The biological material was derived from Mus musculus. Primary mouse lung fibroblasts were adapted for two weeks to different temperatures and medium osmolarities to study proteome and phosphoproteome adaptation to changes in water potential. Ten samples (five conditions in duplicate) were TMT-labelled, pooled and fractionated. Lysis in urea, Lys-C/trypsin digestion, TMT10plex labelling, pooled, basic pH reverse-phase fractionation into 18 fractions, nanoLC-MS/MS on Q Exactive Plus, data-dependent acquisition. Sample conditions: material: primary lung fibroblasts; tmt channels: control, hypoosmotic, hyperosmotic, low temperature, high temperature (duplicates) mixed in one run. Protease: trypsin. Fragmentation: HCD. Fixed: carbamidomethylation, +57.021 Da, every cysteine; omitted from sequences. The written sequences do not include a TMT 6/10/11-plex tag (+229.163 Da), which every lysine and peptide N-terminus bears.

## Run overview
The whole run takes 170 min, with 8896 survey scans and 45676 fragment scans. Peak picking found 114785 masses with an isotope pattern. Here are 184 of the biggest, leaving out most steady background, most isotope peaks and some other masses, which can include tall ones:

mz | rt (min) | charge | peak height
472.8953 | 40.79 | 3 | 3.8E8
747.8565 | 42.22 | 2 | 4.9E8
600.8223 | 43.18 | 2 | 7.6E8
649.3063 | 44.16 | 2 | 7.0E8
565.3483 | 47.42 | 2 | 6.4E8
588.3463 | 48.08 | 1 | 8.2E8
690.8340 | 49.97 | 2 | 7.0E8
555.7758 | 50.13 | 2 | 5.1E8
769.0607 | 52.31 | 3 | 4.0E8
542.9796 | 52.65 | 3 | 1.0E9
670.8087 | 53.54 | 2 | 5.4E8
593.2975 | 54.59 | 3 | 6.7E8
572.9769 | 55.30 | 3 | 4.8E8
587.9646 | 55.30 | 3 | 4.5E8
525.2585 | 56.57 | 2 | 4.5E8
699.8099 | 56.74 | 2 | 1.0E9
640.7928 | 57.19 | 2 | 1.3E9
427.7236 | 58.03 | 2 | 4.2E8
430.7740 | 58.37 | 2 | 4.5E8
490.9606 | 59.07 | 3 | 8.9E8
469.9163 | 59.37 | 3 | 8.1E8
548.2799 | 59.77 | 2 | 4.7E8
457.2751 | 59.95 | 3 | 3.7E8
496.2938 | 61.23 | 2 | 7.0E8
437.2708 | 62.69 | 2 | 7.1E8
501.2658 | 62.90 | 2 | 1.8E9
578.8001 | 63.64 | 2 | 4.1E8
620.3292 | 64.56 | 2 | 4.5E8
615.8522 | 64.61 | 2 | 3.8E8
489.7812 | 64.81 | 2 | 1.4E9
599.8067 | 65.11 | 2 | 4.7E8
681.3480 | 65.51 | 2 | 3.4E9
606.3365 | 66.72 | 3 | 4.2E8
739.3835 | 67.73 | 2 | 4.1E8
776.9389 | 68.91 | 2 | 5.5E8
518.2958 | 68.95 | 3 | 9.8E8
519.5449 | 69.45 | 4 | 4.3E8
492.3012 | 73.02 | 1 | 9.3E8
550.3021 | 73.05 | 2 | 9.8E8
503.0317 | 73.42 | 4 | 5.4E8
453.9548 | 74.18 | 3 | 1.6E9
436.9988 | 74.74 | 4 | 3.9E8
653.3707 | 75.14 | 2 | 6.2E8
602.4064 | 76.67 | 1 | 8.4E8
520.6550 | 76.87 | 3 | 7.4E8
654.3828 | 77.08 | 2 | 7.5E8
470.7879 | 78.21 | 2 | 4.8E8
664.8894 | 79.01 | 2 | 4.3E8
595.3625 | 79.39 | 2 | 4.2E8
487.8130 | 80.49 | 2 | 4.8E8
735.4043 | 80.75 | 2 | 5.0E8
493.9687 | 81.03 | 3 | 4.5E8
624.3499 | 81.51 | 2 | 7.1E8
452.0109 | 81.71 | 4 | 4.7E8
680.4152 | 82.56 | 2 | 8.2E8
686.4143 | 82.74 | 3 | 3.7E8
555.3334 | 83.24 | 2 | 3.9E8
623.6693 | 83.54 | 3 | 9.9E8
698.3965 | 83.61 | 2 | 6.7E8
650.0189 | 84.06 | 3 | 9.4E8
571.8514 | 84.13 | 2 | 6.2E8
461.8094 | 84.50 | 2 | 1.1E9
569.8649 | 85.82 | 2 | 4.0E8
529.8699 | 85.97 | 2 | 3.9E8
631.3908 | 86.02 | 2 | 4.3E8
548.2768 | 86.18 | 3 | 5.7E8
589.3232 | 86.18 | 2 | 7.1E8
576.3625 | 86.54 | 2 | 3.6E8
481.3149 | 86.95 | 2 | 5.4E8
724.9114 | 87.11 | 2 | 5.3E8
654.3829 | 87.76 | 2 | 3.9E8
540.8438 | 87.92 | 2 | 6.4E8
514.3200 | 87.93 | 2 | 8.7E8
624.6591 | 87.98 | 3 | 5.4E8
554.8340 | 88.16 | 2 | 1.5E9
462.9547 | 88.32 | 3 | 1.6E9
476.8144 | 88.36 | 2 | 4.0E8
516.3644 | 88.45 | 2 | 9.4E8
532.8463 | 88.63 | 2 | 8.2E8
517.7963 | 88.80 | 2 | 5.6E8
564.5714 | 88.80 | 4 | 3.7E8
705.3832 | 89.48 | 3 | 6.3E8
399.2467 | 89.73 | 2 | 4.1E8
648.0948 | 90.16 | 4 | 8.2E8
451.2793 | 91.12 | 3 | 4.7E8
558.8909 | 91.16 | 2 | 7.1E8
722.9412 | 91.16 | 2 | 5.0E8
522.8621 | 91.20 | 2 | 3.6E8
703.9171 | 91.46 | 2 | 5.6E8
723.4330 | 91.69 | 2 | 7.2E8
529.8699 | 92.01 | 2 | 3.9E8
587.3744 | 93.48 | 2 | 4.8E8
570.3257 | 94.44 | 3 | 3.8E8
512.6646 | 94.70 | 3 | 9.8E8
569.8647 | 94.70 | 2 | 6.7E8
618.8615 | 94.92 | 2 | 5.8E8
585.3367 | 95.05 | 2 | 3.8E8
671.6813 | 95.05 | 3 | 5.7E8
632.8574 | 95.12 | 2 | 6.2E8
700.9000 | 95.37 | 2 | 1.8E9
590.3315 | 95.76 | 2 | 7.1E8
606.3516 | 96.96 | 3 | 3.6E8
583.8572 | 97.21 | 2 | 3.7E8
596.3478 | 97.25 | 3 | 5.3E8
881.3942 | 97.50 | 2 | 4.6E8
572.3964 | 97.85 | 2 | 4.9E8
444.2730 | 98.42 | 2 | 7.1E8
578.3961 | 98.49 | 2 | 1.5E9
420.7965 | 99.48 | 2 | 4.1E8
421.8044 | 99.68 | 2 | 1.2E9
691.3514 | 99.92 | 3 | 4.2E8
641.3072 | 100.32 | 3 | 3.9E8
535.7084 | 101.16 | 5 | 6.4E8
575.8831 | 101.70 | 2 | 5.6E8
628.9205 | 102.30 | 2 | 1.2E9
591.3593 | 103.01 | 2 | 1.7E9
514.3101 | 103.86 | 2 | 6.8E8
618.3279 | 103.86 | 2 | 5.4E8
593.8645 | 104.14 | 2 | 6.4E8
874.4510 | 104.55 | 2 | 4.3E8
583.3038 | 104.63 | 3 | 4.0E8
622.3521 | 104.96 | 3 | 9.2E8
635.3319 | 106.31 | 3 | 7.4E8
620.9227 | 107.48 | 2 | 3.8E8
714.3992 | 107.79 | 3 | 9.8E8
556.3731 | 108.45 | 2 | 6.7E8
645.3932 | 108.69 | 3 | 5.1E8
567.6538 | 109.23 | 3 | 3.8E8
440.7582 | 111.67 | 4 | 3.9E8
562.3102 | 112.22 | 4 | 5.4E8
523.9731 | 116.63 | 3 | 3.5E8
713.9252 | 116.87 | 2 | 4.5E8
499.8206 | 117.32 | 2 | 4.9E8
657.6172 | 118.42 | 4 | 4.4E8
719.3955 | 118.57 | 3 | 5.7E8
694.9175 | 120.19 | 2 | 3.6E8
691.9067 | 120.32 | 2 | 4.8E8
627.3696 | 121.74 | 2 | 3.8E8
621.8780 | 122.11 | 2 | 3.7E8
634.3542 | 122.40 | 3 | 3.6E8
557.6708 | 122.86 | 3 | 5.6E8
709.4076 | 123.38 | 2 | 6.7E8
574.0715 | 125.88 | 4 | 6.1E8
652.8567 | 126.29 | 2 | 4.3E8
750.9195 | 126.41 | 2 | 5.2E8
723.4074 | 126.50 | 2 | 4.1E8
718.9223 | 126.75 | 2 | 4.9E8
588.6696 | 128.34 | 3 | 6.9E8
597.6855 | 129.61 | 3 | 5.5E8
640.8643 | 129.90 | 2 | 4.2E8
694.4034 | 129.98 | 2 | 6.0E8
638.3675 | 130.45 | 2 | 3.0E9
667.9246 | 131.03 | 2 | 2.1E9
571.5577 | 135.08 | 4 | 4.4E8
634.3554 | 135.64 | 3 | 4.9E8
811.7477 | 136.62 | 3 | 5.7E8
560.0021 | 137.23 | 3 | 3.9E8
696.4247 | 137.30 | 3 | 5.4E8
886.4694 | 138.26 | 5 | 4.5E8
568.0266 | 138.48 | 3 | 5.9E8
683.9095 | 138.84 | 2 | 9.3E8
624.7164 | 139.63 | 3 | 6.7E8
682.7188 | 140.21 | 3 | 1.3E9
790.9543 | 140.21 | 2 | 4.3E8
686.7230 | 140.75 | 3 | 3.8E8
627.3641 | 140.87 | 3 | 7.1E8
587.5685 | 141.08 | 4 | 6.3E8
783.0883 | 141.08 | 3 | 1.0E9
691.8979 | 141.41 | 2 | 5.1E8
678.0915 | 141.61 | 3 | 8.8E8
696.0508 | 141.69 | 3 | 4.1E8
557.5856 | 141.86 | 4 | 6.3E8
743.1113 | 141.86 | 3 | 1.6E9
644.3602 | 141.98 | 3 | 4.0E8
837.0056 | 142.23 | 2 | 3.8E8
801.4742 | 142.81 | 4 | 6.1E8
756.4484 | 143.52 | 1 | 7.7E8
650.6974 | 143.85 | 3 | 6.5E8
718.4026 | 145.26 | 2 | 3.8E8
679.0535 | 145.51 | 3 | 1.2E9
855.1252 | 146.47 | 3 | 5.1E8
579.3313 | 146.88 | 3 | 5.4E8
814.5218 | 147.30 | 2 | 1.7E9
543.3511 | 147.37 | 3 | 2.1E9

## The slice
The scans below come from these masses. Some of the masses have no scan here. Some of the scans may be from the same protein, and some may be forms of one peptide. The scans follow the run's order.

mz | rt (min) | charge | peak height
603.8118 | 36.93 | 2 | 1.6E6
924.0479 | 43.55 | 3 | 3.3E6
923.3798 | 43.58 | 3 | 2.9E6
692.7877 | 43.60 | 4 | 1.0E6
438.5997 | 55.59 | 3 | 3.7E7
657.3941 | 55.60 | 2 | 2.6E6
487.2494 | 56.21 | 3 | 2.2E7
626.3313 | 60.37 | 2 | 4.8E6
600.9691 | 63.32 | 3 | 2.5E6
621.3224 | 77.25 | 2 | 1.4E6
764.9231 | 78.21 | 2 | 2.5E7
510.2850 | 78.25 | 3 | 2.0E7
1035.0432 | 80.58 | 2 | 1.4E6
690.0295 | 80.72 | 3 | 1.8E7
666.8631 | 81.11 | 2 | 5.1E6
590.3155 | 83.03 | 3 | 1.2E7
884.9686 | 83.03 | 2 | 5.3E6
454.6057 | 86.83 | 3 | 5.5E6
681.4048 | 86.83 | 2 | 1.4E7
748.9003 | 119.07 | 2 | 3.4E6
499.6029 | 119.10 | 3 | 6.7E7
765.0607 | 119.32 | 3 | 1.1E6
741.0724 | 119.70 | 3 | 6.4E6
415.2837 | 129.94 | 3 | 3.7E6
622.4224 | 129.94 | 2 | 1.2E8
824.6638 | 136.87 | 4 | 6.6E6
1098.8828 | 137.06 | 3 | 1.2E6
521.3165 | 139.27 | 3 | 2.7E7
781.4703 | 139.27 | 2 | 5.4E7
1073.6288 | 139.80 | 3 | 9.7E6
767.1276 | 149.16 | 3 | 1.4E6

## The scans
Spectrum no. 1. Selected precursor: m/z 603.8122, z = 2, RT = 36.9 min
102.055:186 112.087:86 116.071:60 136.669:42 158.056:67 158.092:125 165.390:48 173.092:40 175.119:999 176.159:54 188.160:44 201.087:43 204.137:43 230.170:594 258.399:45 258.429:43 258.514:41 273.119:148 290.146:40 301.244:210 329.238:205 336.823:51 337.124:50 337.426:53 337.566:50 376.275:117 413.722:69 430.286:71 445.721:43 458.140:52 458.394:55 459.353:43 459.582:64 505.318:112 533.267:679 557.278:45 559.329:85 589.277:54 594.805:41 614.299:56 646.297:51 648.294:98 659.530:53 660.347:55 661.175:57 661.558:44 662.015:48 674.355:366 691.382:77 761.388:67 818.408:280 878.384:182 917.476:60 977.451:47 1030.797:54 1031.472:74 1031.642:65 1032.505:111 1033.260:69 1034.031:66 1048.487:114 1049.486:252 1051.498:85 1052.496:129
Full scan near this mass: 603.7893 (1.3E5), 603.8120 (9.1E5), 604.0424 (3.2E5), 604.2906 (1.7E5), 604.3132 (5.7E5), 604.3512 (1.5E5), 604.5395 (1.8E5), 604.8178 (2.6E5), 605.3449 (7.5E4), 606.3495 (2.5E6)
Ranked matches:
1. VTEDSGVDR [99%]
Protein: Latent-transforming growth factor beta-binding protein 1 (Ltbp1, Q8CG19)
Peak assignments: 175.119: y1, 290.146: y2, 533.267: y5, 648.294: y6, 878.384: y8, 329.238: b1, 430.286: b2, 559.329: b3, 674.355: b4, 761.388: b5, 818.408: b6, 917.476: b7, 1032.505: b8, 158.092: y1-NH3, 273.119: y2-NH3, 301.244: a1, 594.805: precursor-H2O++, 102.055: Imm-E, 112.087: Imm-R-NH3, 230.170: intact tag

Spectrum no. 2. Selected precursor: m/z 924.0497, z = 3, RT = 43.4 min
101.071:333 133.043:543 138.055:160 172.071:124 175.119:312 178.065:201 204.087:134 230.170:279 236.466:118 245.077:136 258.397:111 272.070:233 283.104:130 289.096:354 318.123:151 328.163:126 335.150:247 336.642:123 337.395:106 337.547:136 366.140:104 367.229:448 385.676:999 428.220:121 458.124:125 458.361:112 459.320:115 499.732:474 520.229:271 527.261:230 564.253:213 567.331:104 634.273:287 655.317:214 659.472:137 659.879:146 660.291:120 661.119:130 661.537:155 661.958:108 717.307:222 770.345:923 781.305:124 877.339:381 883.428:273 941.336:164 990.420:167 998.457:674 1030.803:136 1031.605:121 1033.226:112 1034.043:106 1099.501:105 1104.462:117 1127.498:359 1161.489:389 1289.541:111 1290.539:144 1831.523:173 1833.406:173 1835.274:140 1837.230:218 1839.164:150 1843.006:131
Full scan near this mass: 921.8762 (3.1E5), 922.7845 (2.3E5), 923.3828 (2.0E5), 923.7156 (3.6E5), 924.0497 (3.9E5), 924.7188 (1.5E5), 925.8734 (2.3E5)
Ranked matches:
1. HCQDIDECQQGNLCM[+15.9949]NGQCR isolated at M+2 [98%]
Protein: Latent-transforming growth factor beta-binding protein 1 (Ltbp1, Q8CG19)
Peak assignments: 175.119: y1, 335.150: y2, 520.229: y4, 634.273: y5, 781.305: y6, 941.336: y7, 367.229: b1, 527.261: b2, 655.317: b3, 328.163: b3++, 770.345: b4, 385.676: b4++, 883.428: b5, 998.457: b6, 499.732: b6++, 1127.498: b7, 564.253: b7++, 318.123: y2-NH3, 717.307: y6-CH4SO, 877.339: y7-CH4SO, 990.420: y8-CH4SO, 1104.462: y9-CH4SO, 1161.489: y10-CH4SO, 1289.541: y11-CH4SO, 1099.501: a7, 172.071: internal GN, 245.077: internal DE, 289.096: internal CQ, 101.071: Imm-Q, 133.043: Imm-C(cam), 230.170: intact tag, 1290.539: y11-CH4SO iso1

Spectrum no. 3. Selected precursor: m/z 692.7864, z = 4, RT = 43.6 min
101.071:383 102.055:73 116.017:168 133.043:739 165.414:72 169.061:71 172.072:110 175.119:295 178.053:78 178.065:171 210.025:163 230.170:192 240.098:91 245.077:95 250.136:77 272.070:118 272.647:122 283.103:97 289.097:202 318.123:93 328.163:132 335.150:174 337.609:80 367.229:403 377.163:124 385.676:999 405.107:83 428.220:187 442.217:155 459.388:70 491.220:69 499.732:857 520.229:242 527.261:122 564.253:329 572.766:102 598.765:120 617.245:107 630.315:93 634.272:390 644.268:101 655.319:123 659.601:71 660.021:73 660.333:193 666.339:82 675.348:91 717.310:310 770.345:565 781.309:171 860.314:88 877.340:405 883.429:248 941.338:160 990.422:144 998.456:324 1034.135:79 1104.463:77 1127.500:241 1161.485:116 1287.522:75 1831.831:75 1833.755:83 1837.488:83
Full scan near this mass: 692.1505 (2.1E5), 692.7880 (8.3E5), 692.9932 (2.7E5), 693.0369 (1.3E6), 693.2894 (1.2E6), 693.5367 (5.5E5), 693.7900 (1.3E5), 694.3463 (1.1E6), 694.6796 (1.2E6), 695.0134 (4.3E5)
Ranked matches:
1. HCQDIDECQQGNLCM[+15.9949]NGQCR [99%]
Protein: Latent-transforming growth factor beta-binding protein 1 (Ltbp1, Q8CG19)
Peak assignments: 175.119: y1, 335.150: y2, 520.229: y4, 634.272: y5, 781.309: y6, 941.338: y7, 367.229: b1, 527.261: b2, 655.319: b3, 328.163: b3++, 770.345: b4, 385.676: b4++, 883.429: b5, 442.217: b5++, 998.456: b6, 499.732: b6++, 1127.500: b7, 564.253: b7++, 1287.522: b8, 644.268: b8++, 318.123: y2-NH3, 617.245: y5-NH3, 717.310: y6-CH4SO, 877.340: y7-CH4SO, 990.422: y8-CH4SO, 1104.463: y9-CH4SO, 1161.485: y10-CH4SO, 377.163: b4-NH3++, 491.220: b6-NH3++, 172.072: internal GN, 245.077: internal DE, 289.097: internal CQ, 405.107: internal DEC, 101.071: Imm-Q, 102.055: Imm-E, 133.043: Imm-C(cam), 230.170: intact tag

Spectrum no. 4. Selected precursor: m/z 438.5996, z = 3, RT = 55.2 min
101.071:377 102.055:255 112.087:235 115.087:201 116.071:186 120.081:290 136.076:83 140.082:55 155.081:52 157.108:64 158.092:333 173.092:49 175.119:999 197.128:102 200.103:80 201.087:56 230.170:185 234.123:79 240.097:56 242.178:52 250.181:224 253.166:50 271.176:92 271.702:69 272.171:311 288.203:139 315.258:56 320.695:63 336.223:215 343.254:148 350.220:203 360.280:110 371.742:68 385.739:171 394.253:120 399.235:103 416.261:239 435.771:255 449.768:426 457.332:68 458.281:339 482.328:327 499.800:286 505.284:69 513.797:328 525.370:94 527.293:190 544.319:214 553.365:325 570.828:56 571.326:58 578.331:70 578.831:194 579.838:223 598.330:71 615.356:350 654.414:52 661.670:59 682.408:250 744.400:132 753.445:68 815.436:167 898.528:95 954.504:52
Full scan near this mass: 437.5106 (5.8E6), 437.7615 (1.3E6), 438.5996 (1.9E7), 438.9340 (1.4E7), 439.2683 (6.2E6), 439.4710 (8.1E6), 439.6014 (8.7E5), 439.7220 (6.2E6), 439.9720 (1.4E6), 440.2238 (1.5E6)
Ranked matches:
1. LRAEAQQLR [99%]
Protein: Hsp90 co-chaperone Cdc37 (Cdc37, Q61081)
Peak assignments: 175.119: y1, 288.203: y2, 416.261: y3, 544.319: y4, 615.356: y5, 744.400: y6, 815.436: y7, 343.254: b1, 250.181: b2++, 350.220: b4++, 385.739: b5++, 898.528: b6, 449.768: b6++, 513.797: b7++, 157.108: y1-H2O, 158.092: y1-NH3, 271.176: y2-NH3, 399.235: y3-NH3, 527.293: y4-NH3, 598.330: y5-NH3, 954.504: y8-NH3, 482.328: b2-NH3, 553.365: b3-NH3, 682.408: b4-NH3, 753.445: b5-NH3, 505.284: b7-NH3++, 315.258: a1, 173.092: internal AE-CO, 200.103: internal AQ, 201.087: internal AE, 101.071: Imm-Q, 102.055: Imm-E, 112.087: Imm-R-NH3, 230.170: intact tag

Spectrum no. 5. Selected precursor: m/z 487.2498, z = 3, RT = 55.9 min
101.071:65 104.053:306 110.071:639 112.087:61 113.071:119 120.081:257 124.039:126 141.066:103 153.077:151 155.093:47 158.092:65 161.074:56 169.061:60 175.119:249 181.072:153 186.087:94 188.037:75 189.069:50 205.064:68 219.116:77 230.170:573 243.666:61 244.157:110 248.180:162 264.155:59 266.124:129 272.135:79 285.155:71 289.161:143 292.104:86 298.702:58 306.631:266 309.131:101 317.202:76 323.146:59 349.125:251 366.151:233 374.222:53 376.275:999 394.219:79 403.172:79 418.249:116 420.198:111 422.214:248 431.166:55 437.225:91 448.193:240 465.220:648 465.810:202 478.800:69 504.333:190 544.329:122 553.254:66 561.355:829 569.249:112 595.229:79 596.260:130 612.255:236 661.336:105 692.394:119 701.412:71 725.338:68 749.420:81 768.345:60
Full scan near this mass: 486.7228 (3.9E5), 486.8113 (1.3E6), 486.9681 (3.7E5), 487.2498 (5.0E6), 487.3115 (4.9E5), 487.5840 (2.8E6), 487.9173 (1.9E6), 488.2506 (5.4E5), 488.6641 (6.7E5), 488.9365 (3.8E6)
Ranked matches: no confident match

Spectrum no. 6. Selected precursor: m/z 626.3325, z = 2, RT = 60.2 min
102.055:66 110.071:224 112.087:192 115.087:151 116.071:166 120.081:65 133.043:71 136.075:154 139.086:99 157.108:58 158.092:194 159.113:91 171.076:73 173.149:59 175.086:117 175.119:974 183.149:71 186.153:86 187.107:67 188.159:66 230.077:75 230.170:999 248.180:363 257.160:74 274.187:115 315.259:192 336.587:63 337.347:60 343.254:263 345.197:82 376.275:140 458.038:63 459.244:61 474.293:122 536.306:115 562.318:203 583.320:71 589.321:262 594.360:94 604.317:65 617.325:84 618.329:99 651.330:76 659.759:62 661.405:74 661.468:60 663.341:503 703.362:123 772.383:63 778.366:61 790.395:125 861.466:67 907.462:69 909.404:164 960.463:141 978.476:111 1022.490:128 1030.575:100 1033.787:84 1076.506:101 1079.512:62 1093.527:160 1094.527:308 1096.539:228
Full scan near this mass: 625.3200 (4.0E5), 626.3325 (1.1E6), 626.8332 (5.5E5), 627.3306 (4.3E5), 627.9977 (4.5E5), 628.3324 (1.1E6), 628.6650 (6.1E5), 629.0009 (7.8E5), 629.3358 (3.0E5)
Ranked matches:
1. LMDNSTSVR [99%]
Protein: Nipped-B-like protein (Nipbl, Q6KCD5)
Peak assignments: 175.119: y1, 274.187: y2, 663.341: y6, 778.366: y7, 909.404: y8, 343.254: b1, 474.293: b2, 589.321: b3, 703.362: b4, 790.395: b5, 978.476: b7, 157.108: y1-H2O, 158.092: y1-NH3, 257.160: y2-NH3, 772.383: b5-H2O, 960.463: b7-H2O, 315.259: a1, 617.325: precursor-H2O++, 112.087: Imm-R-NH3, 230.170: intact tag

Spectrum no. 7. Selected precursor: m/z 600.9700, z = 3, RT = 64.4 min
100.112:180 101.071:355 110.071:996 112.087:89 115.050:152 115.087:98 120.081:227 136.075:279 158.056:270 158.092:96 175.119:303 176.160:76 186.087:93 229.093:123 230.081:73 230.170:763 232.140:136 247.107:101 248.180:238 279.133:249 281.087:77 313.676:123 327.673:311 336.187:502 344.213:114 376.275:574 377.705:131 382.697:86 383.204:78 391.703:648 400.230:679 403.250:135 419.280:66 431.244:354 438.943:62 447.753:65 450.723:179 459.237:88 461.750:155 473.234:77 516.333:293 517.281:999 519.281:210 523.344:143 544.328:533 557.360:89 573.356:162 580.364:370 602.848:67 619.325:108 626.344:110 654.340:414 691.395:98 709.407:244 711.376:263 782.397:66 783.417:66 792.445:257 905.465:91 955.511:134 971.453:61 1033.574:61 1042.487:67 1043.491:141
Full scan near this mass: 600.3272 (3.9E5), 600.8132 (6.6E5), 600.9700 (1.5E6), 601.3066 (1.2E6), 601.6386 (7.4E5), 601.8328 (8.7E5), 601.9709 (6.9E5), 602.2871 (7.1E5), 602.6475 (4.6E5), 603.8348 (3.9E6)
Ranked matches:
1. TADHQYM[+15.9949]EGFK [99%]
Protein: Hsp90 co-chaperone Cdc37 (Cdc37, Q61081)
Peak assignments: 376.275: y1, 523.344: y2, 580.364: y3, 709.407: y4, 517.281: b3, 654.340: b4, 327.673: b4++, 782.397: b5, 391.703: b5++, 473.234: b6++, 691.395: y4-H2O, 792.445: y5-CH4SO, 955.511: y6-CH4SO, 382.697: b5-H2O++, 626.344: a4, 101.071: Imm-Q, 110.071: Imm-H, 120.081: Imm-F, 136.075: Imm-Y, 230.170: intact tag

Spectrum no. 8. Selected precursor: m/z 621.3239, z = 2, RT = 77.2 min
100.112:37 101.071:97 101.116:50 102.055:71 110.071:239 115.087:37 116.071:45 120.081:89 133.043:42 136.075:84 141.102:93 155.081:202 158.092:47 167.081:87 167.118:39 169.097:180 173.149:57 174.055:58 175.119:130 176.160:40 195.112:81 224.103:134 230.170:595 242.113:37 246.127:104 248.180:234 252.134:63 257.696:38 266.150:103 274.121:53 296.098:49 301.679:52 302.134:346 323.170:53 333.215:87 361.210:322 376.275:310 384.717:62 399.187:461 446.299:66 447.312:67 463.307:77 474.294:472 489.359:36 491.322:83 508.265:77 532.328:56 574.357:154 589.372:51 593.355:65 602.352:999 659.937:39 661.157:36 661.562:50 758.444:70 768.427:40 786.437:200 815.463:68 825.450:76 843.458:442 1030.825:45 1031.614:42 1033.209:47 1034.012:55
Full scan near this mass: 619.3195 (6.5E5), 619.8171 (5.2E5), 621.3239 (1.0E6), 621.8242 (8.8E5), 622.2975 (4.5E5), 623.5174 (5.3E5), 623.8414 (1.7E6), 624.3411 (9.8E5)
Ranked matches:
1. MLQPSGPPAD [99%]
Protein: Splicing factor 3B subunit 5 (Sf3b5, Q923D4)
Peak assignments: 302.134: y3, 399.187: y4, 361.210: b1, 474.294: b2, 602.352: b3, 786.437: b5, 843.458: b6, 768.427: b5-H2O, 825.450: b6-H2O, 333.215: a1, 446.299: a2, 574.357: a3, 758.444: a5, 815.463: a6, 141.102: internal PA-CO, 155.081: internal GP, 167.118: internal PP-CO, 169.097: internal PA, 195.112: internal PP, 224.103: internal PSG-H2O, 242.113: internal PSG, 252.134: internal GPP, 266.150: internal PPA, 323.170: internal GPPA, 101.071: Imm-Q, 230.170: intact tag

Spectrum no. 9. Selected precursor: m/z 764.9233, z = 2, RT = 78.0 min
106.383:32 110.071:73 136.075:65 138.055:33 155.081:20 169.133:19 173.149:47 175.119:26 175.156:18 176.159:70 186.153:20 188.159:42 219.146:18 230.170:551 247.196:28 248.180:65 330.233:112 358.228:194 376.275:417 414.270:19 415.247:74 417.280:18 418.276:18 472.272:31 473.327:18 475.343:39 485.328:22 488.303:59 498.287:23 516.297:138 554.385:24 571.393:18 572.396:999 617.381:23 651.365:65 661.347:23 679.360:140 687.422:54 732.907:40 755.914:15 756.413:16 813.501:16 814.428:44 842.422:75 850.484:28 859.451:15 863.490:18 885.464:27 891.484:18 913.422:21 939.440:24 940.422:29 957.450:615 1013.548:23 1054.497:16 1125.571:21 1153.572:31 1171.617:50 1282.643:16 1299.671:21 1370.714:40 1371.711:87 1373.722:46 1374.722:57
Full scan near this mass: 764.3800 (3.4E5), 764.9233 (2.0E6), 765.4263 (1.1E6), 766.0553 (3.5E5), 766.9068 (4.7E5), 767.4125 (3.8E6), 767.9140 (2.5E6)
Ranked matches:
1. QGTYYDPVK [99%]
Protein: Latent-transforming growth factor beta-binding protein 1 (Ltbp1, Q8CG19)
Peak assignments: 376.275: y1, 475.343: y2, 572.396: y3, 687.422: y4, 850.484: y5, 1013.548: y6, 1171.617: y8, 358.228: b1, 415.247: b2, 516.297: b3, 679.360: b4, 842.422: b5, 957.450: b6, 1054.497: b7, 1153.572: b8, 554.385: y3-H2O, 498.287: b3-H2O, 661.347: b4-H2O, 939.440: b6-H2O, 940.422: b6-NH3, 330.233: a1, 488.303: a3, 651.365: a4, 814.428: a5, 1125.571: a8, 755.914: precursor-H2O++, 756.413: precursor-NH3++, 136.075: Imm-Y, 230.170: intact tag

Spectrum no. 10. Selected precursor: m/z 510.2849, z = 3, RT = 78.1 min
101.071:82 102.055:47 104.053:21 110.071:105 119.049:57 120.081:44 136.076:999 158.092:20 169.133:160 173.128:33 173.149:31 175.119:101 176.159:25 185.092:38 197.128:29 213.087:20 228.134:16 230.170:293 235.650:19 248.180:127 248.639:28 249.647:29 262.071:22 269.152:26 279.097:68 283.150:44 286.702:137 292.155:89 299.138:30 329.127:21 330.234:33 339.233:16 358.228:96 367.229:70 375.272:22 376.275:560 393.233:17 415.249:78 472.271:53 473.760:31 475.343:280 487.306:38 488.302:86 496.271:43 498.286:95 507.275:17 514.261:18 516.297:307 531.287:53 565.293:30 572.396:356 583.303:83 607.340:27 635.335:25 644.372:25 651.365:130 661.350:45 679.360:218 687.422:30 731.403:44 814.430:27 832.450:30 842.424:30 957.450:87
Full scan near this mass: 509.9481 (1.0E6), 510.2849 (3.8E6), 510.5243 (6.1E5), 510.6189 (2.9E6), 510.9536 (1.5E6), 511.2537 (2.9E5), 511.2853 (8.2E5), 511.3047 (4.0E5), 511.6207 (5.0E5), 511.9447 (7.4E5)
Same neutral mass as scan 9, in a different charge state and at about the same time. Recurring here: scan 9's b3, b4, b5, b6, y1, y2, y3 and y4.
Ranked matches:
1. QGTYYDPVK [99%]
Protein: Latent-transforming growth factor beta-binding protein 1 (Ltbp1, Q8CG19)
Peak assignments: 376.275: y1, 475.343: y2, 572.396: y3, 286.702: y3++, 687.422: y4, 507.275: y6++, 358.228: b1, 415.249: b2, 516.297: b3, 679.360: b4, 842.424: b5, 957.450: b6, 498.286: b3-H2O, 661.350: b4-H2O, 330.234: a1, 488.302: a3, 651.365: a4, 814.430: a5, 169.133: internal PV-CO, 185.092: internal DP-CO, 197.128: internal PV, 213.087: internal DP, 279.097: internal YD, 101.071: Imm-Q, 136.076: Imm-Y, 230.170: intact tag
Probably mixed in: HESLTSLNLER, charge 3, m/z 509.95; its peaks: 175.119: y1, 496.271: b2, 531.287: y4, 583.303: b3, 644.372: y5, 731.403: y6, 832.450: y7

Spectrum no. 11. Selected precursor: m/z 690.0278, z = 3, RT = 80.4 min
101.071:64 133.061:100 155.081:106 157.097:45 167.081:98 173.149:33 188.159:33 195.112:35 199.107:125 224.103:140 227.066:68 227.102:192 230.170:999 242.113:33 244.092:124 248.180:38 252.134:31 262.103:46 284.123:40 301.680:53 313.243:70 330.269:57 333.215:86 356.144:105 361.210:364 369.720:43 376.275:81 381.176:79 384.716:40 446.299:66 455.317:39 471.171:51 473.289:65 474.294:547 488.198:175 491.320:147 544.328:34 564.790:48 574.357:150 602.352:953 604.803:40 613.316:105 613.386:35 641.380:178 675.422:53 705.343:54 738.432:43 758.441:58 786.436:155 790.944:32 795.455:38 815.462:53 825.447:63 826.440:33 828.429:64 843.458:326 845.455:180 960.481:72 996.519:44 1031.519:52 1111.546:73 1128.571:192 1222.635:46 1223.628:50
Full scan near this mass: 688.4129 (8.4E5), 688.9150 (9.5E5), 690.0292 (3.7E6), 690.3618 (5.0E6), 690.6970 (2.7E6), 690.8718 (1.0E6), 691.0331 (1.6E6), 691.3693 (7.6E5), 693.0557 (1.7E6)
Compared with scan 8, the neutral mass is about 826.43 Da heavier. Recurring here: scan 8's b1, b2, b3, b5 and b6. Shifted by that mass: that scan's y3 to 1128.571 (y8 here).
Ranked matches:
1. MLQPSGPPADKPEEN [99%]
Protein: Splicing factor 3B subunit 5 (Sf3b5, Q923D4)
Peak assignments: 133.061: y1, 262.103: y2, 488.198: y4, 845.455: y5, 960.481: y6, 1031.519: y7, 1128.571: y8, 564.790: y8++, 613.316: y9++, 361.210: b1, 474.294: b2, 602.352: b3, 786.436: b5, 843.458: b6, 1223.628: b10, 790.944: b11++, 244.092: y2-H2O, 471.171: y4-NH3, 828.429: y5-NH3, 1111.546: y8-NH3, 604.803: y9-NH3++, 825.447: b6-H2O, 333.215: a1, 446.299: a2, 574.357: a3, 758.441: a5, 815.462: a6, 155.081: internal GP, 195.112: internal PP, 199.107: internal PE-CO, 224.103: internal PSG-H2O, 227.102: internal PE, 242.113: internal PSG, 252.134: internal GPP, 284.123: internal PAD, 356.144: internal PEE, 381.176: internal PPAD, 455.317: internal KP, 473.289: internal DK, 544.328: internal ADK, 641.380: internal PADK, 738.432: internal PPADK, 101.071: Imm-Q, 230.170: intact tag

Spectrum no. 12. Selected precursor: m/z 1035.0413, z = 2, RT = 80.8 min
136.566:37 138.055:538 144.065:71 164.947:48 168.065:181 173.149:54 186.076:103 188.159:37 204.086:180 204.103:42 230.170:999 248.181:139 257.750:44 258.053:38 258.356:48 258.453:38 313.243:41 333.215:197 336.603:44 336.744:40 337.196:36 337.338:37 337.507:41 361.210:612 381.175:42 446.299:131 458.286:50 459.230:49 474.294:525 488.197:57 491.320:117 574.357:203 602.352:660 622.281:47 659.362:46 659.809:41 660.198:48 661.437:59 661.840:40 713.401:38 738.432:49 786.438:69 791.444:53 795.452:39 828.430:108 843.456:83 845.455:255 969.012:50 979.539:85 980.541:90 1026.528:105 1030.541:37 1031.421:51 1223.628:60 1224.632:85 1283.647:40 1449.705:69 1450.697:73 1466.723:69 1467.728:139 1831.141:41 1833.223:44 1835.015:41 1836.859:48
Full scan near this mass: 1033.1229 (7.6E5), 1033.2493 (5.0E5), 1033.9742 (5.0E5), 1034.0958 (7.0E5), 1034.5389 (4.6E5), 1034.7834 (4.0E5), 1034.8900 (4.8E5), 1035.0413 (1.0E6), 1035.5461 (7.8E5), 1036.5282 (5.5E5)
Ranked matches:
1. MLQPSGPPADKPEEN isolated at M+1 [99%]
Protein: Splicing factor 3B subunit 5 (Sf3b5, Q923D4)
Peak assignments: 488.197: y4, 845.455: y5, 1466.723: y12, 361.210: b1, 474.294: b2, 602.352: b3, 786.438: b5, 843.456: b6, 1223.628: b10, 828.430: y5-NH3, 1449.705: y12-NH3, 333.215: a1, 446.299: a2, 574.357: a3, 381.175: internal PPAD, 713.401: internal KPEE, 738.432: internal PPADK, 230.170: intact tag, 1224.632: b10 iso1, 1450.697: y12-NH3 iso1, 1467.728: y12 iso1

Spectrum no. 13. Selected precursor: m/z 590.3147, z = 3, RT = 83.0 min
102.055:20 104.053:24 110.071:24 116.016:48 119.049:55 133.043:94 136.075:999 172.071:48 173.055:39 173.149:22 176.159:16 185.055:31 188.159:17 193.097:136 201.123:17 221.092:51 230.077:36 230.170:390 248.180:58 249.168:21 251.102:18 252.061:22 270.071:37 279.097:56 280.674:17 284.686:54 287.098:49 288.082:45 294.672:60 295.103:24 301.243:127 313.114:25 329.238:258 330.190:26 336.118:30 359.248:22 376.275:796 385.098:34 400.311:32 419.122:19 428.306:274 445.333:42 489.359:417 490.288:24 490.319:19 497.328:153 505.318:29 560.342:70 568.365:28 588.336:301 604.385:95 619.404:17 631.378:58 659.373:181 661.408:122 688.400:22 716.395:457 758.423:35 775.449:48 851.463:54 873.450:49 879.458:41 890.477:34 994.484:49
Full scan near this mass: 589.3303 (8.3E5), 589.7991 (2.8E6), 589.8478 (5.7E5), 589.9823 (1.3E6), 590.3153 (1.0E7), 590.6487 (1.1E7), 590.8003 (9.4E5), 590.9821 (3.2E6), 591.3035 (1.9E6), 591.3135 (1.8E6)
Ranked matches:
1. VVCAGYDNGDIK [99%]
Protein: Dynein axonemal assembly factor 10 (Dnaaf10, Q8BGF3)
Peak assignments: 376.275: y1, 489.359: y2, 604.385: y3, 661.408: y4, 775.449: y5, 890.477: y6, 329.238: b1, 428.306: b2, 588.336: b3, 659.373: b4, 716.395: b5, 879.458: b6, 994.484: b7, 359.248: y1-NH3, 758.423: y5-NH3, 873.450: y6-NH3, 301.243: a1, 400.311: a2, 560.342: a3, 631.378: a4, 688.400: a5, 851.463: a6, 172.071: internal NG, 173.055: internal GD, 193.097: internal GY-CO, 221.092: internal GY, 230.077: internal DN, 251.102: internal YD-CO, 279.097: internal YD, 287.098: internal DNG, 336.118: internal GYD, 133.043: Imm-C(cam), 136.075: Imm-Y, 230.170: intact tag

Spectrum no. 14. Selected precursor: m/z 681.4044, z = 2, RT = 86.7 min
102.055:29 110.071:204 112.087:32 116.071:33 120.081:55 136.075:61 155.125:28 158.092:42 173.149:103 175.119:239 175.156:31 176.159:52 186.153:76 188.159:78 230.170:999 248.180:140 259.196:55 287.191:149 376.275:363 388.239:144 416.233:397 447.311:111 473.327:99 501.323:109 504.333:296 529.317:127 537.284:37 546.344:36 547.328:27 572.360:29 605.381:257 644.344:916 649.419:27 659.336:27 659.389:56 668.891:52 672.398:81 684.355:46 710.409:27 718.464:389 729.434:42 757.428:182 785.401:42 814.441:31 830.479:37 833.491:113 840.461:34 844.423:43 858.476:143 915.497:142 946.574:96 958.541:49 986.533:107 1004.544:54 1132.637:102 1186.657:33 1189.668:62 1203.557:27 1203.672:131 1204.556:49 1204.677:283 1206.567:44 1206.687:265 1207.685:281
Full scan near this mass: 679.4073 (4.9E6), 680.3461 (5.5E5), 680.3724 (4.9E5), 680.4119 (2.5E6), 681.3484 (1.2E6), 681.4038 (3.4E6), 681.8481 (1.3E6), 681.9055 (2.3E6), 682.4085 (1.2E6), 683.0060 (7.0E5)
Ranked matches:
1. GELDLTGAK [99%]
Protein: General transcription factor IIF subunit 2 (Gtf2f2, Q8R0A0)
Peak assignments: 376.275: y1, 447.311: y2, 504.333: y3, 605.381: y4, 718.464: y5, 833.491: y6, 946.574: y7, 287.191: b1, 416.233: b2, 529.317: b3, 644.344: b4, 757.428: b5, 858.476: b6, 915.497: b7, 986.533: b8, 840.461: b6-H2O, 259.196: a1, 388.239: a2, 501.323: a3, 729.434: a5, 830.479: a6, 958.541: a8, 672.398: precursor-H2O++, 102.055: Imm-E, 230.170: intact tag

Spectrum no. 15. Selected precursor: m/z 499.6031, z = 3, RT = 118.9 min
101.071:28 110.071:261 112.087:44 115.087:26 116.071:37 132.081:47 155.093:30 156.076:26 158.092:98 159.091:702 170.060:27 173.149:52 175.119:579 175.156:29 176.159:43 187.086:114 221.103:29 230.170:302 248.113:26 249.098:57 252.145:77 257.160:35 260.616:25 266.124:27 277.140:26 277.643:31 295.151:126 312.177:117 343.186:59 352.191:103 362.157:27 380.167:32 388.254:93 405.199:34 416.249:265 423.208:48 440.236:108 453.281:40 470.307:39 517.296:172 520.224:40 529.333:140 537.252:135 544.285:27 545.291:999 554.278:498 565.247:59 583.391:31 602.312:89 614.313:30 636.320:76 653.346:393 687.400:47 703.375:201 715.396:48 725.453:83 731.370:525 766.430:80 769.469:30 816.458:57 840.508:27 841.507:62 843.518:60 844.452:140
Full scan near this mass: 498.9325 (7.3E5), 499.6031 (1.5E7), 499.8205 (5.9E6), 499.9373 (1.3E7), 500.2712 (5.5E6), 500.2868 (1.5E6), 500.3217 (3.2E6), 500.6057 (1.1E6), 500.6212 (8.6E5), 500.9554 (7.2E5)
Ranked matches:
1. WEWLVNQHR [99%]
Protein: Splicing factor 3B subunit 5 (Sf3b5, Q923D4)
Peak assignments: 175.119: y1, 312.177: y2, 440.236: y3, 554.278: y4, 277.643: y4++, 653.346: y5, 766.430: y6, 416.249: b1, 545.291: b2, 731.370: b3, 844.452: b4, 158.092: y1-NH3, 295.151: y2-NH3, 423.208: y3-NH3, 537.252: y4-NH3, 636.320: y5-NH3, 388.254: a1, 517.296: a2, 703.375: a3, 816.458: a4, 266.124: internal QH, 380.167: internal NQH, 101.071: Imm-Q, 110.071: Imm-H, 112.087: Imm-R-NH3, 159.091: Imm-W, 230.170: intact tag

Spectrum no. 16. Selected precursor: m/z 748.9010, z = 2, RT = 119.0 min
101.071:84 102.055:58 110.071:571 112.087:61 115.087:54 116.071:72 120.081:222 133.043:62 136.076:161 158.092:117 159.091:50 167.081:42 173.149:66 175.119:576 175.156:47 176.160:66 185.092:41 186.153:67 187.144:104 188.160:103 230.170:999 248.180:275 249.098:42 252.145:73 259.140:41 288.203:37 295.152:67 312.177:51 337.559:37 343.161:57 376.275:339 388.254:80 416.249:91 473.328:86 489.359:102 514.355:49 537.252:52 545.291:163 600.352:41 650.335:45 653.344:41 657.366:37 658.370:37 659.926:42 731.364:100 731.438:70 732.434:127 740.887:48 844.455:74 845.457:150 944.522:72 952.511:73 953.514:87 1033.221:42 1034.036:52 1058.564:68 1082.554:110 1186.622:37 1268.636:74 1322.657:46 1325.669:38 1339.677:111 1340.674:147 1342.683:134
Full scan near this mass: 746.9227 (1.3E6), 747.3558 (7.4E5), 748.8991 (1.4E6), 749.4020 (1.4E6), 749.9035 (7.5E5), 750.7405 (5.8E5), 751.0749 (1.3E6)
The same neutral mass as scan 15, at another charge and at about the same time. Recurring here: that scan's b1, b2, b3, b4, y1, y2 and y5.
Ranked matches:
1. WEWLVNQHR [99%]
Protein: Splicing factor 3B subunit 5 (Sf3b5, Q923D4)
Peak assignments: 175.119: y1, 312.177: y2, 653.344: y5, 952.511: y7, 416.249: b1, 545.291: b2, 731.364: b3, 844.455: b4, 158.092: y1-NH3, 295.152: y2-NH3, 537.252: y4-NH3, 388.254: a1, 101.071: Imm-Q, 102.055: Imm-E, 110.071: Imm-H, 112.087: Imm-R-NH3, 159.091: Imm-W, 230.170: intact tag, 953.514: y7 iso1

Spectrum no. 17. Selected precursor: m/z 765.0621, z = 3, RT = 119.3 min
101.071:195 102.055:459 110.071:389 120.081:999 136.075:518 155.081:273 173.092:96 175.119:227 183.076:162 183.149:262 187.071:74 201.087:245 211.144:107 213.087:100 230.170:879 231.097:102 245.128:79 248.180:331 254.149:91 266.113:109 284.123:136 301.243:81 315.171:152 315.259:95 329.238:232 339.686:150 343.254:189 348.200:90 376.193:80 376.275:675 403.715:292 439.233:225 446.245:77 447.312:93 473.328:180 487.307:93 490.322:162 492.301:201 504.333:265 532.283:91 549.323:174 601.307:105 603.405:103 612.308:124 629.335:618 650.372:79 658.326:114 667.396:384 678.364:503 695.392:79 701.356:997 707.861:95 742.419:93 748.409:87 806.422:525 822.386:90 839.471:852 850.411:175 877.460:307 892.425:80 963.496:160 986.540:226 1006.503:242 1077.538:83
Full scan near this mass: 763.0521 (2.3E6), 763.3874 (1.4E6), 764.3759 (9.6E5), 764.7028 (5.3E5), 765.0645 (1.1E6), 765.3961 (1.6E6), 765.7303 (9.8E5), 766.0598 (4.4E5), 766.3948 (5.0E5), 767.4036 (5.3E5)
Ranked matches:
1. VYGEQAEATEFPLPGVSNR [99%]
Protein: 3'-5' exoribonuclease HELZ2 (Helz2, E9QAM5)
Peak assignments: 175.119: y1, 376.193: y3, 532.283: y5, 629.335: y6, 315.171: y6++, 742.419: y7, 839.471: y8, 986.540: y9, 329.238: b1, 492.301: b2, 549.323: b3, 678.364: b4, 806.422: b5, 877.460: b6, 1006.503: b7, 1077.538: b8, 612.308: y6-NH3, 892.425: y17-H2O++, 301.243: a1, 650.372: a4, 155.081: internal PG, 173.092: internal AT, 183.076: internal AE-H2O, 183.149: internal PL-CO, 187.071: internal GE, 201.087: internal AE, 211.144: internal PL, 213.087: internal TE-H2O, 231.097: internal TE, 245.128: internal FP, 254.149: internal PGV, 101.071: Imm-Q, 102.055: Imm-E, 120.081: Imm-F, 136.075: Imm-Y, 230.170: intact tag

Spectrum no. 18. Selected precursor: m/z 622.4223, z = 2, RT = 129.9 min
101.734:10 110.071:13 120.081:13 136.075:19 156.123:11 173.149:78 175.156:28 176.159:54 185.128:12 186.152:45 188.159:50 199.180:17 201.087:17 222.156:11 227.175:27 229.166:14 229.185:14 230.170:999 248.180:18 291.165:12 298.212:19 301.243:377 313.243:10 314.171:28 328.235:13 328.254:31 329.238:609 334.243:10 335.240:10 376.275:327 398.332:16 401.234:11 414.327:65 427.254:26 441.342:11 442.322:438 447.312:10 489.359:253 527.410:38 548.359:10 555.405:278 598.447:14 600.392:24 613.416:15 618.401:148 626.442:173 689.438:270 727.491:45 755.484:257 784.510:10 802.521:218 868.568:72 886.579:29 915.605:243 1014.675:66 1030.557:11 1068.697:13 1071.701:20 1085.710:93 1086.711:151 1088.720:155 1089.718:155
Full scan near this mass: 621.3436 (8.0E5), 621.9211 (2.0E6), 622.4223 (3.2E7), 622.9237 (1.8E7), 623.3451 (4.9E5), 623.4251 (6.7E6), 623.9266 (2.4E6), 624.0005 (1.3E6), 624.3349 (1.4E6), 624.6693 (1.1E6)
Ranked matches:
1. VLLAELK [99%]
Protein: Protein kinase C delta type (Prkcd, P28867) (or a close relative)
Peak assignments: 376.275: y1, 489.359: y2, 618.401: y3, 689.438: y4, 802.521: y5, 915.605: y6, 329.238: b1, 442.322: b2, 555.405: b3, 626.442: b4, 755.484: b5, 868.568: b6, 600.392: y3-H2O, 784.510: y5-H2O, 301.243: a1, 414.327: a2, 527.410: a3, 598.447: a4, 727.491: a5, 613.416: precursor-H2O++, 185.128: internal LA, 199.180: internal LL-CO, 201.087: internal AE, 227.175: internal LL, 298.212: internal LLA, 314.171: internal LAE, 427.254: internal LLAE, 230.170: intact tag

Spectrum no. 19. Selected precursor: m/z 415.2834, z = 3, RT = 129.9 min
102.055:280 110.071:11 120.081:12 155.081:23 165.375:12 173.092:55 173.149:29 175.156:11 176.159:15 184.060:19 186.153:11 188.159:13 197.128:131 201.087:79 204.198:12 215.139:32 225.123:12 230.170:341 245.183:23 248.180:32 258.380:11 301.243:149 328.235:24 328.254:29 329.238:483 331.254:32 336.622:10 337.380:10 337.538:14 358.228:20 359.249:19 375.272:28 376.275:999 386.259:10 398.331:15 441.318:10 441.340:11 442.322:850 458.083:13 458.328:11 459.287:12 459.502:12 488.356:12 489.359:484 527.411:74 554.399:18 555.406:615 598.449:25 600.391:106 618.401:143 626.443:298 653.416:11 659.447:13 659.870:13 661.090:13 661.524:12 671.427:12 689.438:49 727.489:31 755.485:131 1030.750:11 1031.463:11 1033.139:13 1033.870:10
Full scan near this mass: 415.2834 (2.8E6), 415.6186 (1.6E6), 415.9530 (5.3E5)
Same neutral mass as scan 18, in a different charge state and at about the same time. The peaks in common include that scan's b2, b3, b4, b5, y1, y2, y3 and y4.
Ranked matches:
1. VLLAELK [99%]
Protein: Protein kinase C delta type (Prkcd, P28867) (or a close relative)
Peak assignments: 376.275: y1, 489.359: y2, 245.183: y2++, 618.401: y3, 689.438: y4, 329.238: b1, 442.322: b2, 555.406: b3, 626.443: b4, 755.485: b5, 359.249: y1-NH3, 600.391: y3-H2O, 671.427: y4-H2O, 301.243: a1, 527.411: a3, 598.449: a4, 727.489: a5, 173.092: internal AE-CO, 201.087: internal AE, 102.055: Imm-E, 230.170: intact tag

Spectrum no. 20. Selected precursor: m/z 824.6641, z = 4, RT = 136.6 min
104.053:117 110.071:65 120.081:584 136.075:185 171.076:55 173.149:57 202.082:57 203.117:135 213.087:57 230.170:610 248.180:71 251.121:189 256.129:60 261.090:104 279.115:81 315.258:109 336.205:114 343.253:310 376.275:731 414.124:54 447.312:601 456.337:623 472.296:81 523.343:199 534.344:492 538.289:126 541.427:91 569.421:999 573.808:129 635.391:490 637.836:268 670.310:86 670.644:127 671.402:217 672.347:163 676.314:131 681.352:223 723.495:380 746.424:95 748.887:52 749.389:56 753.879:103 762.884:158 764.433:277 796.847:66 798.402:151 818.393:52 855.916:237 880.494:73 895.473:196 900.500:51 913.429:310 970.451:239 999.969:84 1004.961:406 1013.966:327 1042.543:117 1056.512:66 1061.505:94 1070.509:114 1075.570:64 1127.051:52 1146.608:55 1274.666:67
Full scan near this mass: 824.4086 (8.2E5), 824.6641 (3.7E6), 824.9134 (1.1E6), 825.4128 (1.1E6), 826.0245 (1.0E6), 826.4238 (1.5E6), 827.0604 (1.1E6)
Ranked matches:
1. RAVDFQEAQSYADDNSLLFMETSAK isolated at M+1 [99%]
Protein: Ras-related protein Rab-5A (Rab5a, Q9CQD1)
Peak assignments: 376.275: y1, 447.312: y2, 534.344: y3, 635.391: y4, 764.433: y5, 895.473: y6, 1042.543: y7, 671.402: b4, 336.205: b4++, 1075.570: b7, 538.289: b7++, 1146.608: b8, 573.808: b8++, 1274.666: b9, 637.836: b9++, 681.352: b10++, 762.884: b11++, 798.402: b12++, 855.916: b13++, 913.429: b14++, 970.451: b15++, 1013.966: b16++, 1070.509: b17++, 1127.051: b18++, 746.424: y5-H2O, 672.347: b10-H2O++, 753.879: b11-H2O++, 1004.961: b16-H2O++, 1061.505: b17-H2O++, 202.082: internal NS, 251.121: internal FM-CO, 261.090: internal ME, 279.115: internal FM, 104.053: Imm-M, 120.081: Imm-F, 136.075: Imm-Y, 230.170: intact tag

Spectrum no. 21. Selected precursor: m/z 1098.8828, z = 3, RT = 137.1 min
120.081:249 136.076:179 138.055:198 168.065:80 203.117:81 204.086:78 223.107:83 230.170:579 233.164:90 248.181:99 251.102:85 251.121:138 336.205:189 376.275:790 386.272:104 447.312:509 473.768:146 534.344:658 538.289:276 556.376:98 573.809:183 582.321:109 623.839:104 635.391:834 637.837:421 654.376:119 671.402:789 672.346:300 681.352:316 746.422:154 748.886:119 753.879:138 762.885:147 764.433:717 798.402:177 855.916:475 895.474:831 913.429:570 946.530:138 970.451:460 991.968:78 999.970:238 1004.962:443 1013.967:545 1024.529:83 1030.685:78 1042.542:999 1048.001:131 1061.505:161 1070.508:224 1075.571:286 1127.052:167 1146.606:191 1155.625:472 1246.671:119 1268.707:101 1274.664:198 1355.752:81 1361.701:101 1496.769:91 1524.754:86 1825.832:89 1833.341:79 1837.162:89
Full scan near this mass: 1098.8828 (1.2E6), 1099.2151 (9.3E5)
Ranked matches:
1. RAVDFQEAQSYADDNSLLFMETSAK [99%]
Protein: Ras-related protein Rab-5A (Rab5a, Q9CQD1)
Peak assignments: 376.275: y1, 447.312: y2, 534.344: y3, 635.391: y4, 764.433: y5, 895.474: y6, 1042.542: y7, 1155.625: y8, 1268.707: y9, 1355.752: y10, 386.272: b1, 556.376: b3, 671.402: b4, 336.205: b4++, 946.530: b6, 473.768: b6++, 1075.571: b7, 538.289: b7++, 1146.606: b8, 573.809: b8++, 1274.664: b9, 637.837: b9++, 1361.701: b10, 681.352: b10++, 1524.754: b11, 762.885: b11++, 798.402: b12++, 855.916: b13++, 913.429: b14++, 970.451: b15++, 1013.967: b16++, 1070.508: b17++, 1127.052: b18++, 746.422: y5-H2O, 1024.529: y7-H2O, 654.376: b4-NH3, 672.346: b10-H2O++, 753.879: b11-H2O++, 1004.962: b16-H2O++, 1061.505: b17-H2O++, 1246.671: a9, 1496.769: a11, 223.107: internal SY-CO, 251.102: internal SY, 120.081: Imm-F, 136.076: Imm-Y, 230.170: intact tag

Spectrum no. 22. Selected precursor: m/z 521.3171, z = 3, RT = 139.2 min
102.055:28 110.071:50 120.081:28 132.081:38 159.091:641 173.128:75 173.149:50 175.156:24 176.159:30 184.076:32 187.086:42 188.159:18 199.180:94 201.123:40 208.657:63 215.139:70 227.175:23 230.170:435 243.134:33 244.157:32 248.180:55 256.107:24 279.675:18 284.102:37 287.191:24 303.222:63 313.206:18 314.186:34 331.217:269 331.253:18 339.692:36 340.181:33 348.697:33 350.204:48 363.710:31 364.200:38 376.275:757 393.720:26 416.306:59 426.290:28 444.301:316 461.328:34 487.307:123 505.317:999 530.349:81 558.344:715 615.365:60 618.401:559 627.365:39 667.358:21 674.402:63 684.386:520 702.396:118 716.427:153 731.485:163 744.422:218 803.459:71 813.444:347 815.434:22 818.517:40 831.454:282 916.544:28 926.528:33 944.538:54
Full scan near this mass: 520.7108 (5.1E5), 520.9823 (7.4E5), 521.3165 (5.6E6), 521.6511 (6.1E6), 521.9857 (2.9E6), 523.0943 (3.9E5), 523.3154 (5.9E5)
Ranked matches:
1. TINWSLLEK [99%]
Protein: Protein kinase C delta type (Prkcd, P28867)
Peak assignments: 376.275: y1, 505.317: y2, 618.401: y3, 731.485: y4, 818.517: y5, 331.217: b1, 444.301: b2, 558.344: b3, 744.422: b4, 831.454: b5, 944.538: b6, 487.307: y2-H2O, 244.157: y2-H2O++, 426.290: b2-H2O, 813.444: b5-H2O, 926.528: b6-H2O, 303.222: a1, 416.306: a2, 530.349: a3, 716.427: a4, 803.459: a5, 916.544: a6, 173.128: internal SL-CO, 199.180: internal LL-CO, 201.123: internal SL, 215.139: internal LE-CO, 227.175: internal LL, 243.134: internal LE, 102.055: Imm-E, 159.091: Imm-W, 230.170: intact tag

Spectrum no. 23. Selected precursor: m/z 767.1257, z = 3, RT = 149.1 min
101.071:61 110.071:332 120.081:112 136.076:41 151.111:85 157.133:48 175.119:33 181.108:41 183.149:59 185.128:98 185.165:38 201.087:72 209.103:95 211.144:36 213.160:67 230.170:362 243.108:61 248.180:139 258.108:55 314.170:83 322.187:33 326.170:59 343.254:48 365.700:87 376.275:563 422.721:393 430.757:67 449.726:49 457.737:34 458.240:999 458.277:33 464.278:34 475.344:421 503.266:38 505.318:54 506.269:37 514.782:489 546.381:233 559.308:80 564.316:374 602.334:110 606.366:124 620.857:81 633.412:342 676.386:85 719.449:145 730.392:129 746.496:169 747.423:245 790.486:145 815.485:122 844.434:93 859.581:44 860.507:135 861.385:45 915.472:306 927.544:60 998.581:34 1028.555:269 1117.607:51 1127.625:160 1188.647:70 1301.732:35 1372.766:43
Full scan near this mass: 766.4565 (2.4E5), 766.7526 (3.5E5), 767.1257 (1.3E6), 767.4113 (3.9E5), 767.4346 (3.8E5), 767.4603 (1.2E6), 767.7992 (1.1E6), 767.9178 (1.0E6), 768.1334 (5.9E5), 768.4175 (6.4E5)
Ranked matches:
1. GESVQNALVLAELLSAVK [99%]
Protein: Transmembrane protein 87A (Tmem87a, Q8BXN9)
Peak assignments: 376.275: y1, 475.344: y2, 546.381: y3, 633.412: y4, 746.496: y5, 859.581: y6, 503.266: b3, 602.334: b4, 730.392: b5, 844.434: b6, 915.472: b7, 1028.555: b8, 1127.625: b9, 998.581: y17-NH3++, 314.170: internal LAE, 101.071: Imm-Q, 230.170: intact tag
Probably mixed in: VEFAALQEALAHALTEK, charge 3, m/z 767.11; its peaks: 458.277: b2, 505.318: y2, 606.366: y3, 676.386: b4, 719.449: y4, 747.423: b5, 790.486: y5, 860.507: b6, 927.544: y6, 1117.607: b8, 1188.647: b9, 1301.732: b10, 1372.766: b11

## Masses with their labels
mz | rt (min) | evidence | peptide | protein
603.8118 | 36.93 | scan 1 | VTEDSGVDR | Ltbp1
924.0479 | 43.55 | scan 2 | HCQDIDECQQGNLCM[+15.9949]NGQCR isolated at M+2 | Ltbp1
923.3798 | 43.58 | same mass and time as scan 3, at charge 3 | HCQDIDECQQGNLCM[+15.9949]NGQCR | Ltbp1
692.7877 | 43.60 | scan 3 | HCQDIDECQQGNLCM[+15.9949]NGQCR | Ltbp1
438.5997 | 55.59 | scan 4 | LRAEAQQLR | Cdc37
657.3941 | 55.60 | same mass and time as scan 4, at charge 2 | LRAEAQQLR | Cdc37
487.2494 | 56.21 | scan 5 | unknown | -
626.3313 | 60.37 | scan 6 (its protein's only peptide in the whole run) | LMDNSTSVR | Nipbl (rests on one peptide)
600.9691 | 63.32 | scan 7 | TADHQYM[+15.9949]EGFK | Cdc37
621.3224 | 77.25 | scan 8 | MLQPSGPPAD | Sf3b5
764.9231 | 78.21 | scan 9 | QGTYYDPVK | Ltbp1
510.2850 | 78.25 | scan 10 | QGTYYDPVK | Ltbp1
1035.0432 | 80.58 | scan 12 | MLQPSGPPADKPEEN isolated at M+1 | Sf3b5
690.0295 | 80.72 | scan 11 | MLQPSGPPADKPEEN | Sf3b5
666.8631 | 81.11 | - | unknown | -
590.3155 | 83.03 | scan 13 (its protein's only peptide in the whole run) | VVCAGYDNGDIK | Dnaaf10 (rests on one peptide)
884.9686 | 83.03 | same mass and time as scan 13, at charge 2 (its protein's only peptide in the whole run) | VVCAGYDNGDIK | Dnaaf10 (rests on one peptide)
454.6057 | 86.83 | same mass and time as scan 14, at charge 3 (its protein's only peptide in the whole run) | GELDLTGAK | Gtf2f2 (rests on one peptide)
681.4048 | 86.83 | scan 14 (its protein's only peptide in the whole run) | GELDLTGAK | Gtf2f2 (rests on one peptide)
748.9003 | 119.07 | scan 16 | WEWLVNQHR | Sf3b5
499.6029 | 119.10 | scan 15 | WEWLVNQHR | Sf3b5
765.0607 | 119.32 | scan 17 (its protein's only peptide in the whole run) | VYGEQAEATEFPLPGVSNR | Helz2 (rests on one peptide)
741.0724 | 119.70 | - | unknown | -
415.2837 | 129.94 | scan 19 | VLLAELK | Prkcd (or a close relative)
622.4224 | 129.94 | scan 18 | VLLAELK | Prkcd (or a close relative)
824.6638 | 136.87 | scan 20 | RAVDFQEAQSYADDNSLLFMETSAK isolated at M+1 | Rab5a
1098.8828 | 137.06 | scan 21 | RAVDFQEAQSYADDNSLLFMETSAK | Rab5a
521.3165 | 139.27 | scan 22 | TINWSLLEK | Prkcd
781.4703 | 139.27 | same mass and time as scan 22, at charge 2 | TINWSLLEK | Prkcd
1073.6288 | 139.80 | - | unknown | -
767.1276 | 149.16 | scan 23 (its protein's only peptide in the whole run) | GESVQNALVLAELLSAVK | Tmem87a (rests on one peptide)

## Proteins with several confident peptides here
- Scans 1, 2, 3, 9 and 10: 3 peptides of Latent-transforming growth factor beta-binding protein 1 (Ltbp1, Q8CG19). These scans cover residues 1068-1087, 1323-1331 and 1445-1453 of its 1712 residues.
- Scans 4 and 7: 2 peptides of Hsp90 co-chaperone Cdc37 (Cdc37, Q61081). These scans cover residues 85-93 and 244-254 of its 379 residues.
- Scans 8, 11, 12, 15 and 16: 3 peptides of Splicing factor 3B subunit 5 (Sf3b5, Q923D4). These scans cover residues 29-37 and 72-86 of its 86 residues.
- Scans 18, 19 and 22: 2 peptides of Protein kinase C delta type (Prkcd, P28867). These scans cover residues 361-367 and 603-611 of its 674 residues. 1 of the peptides could also come from a close relative.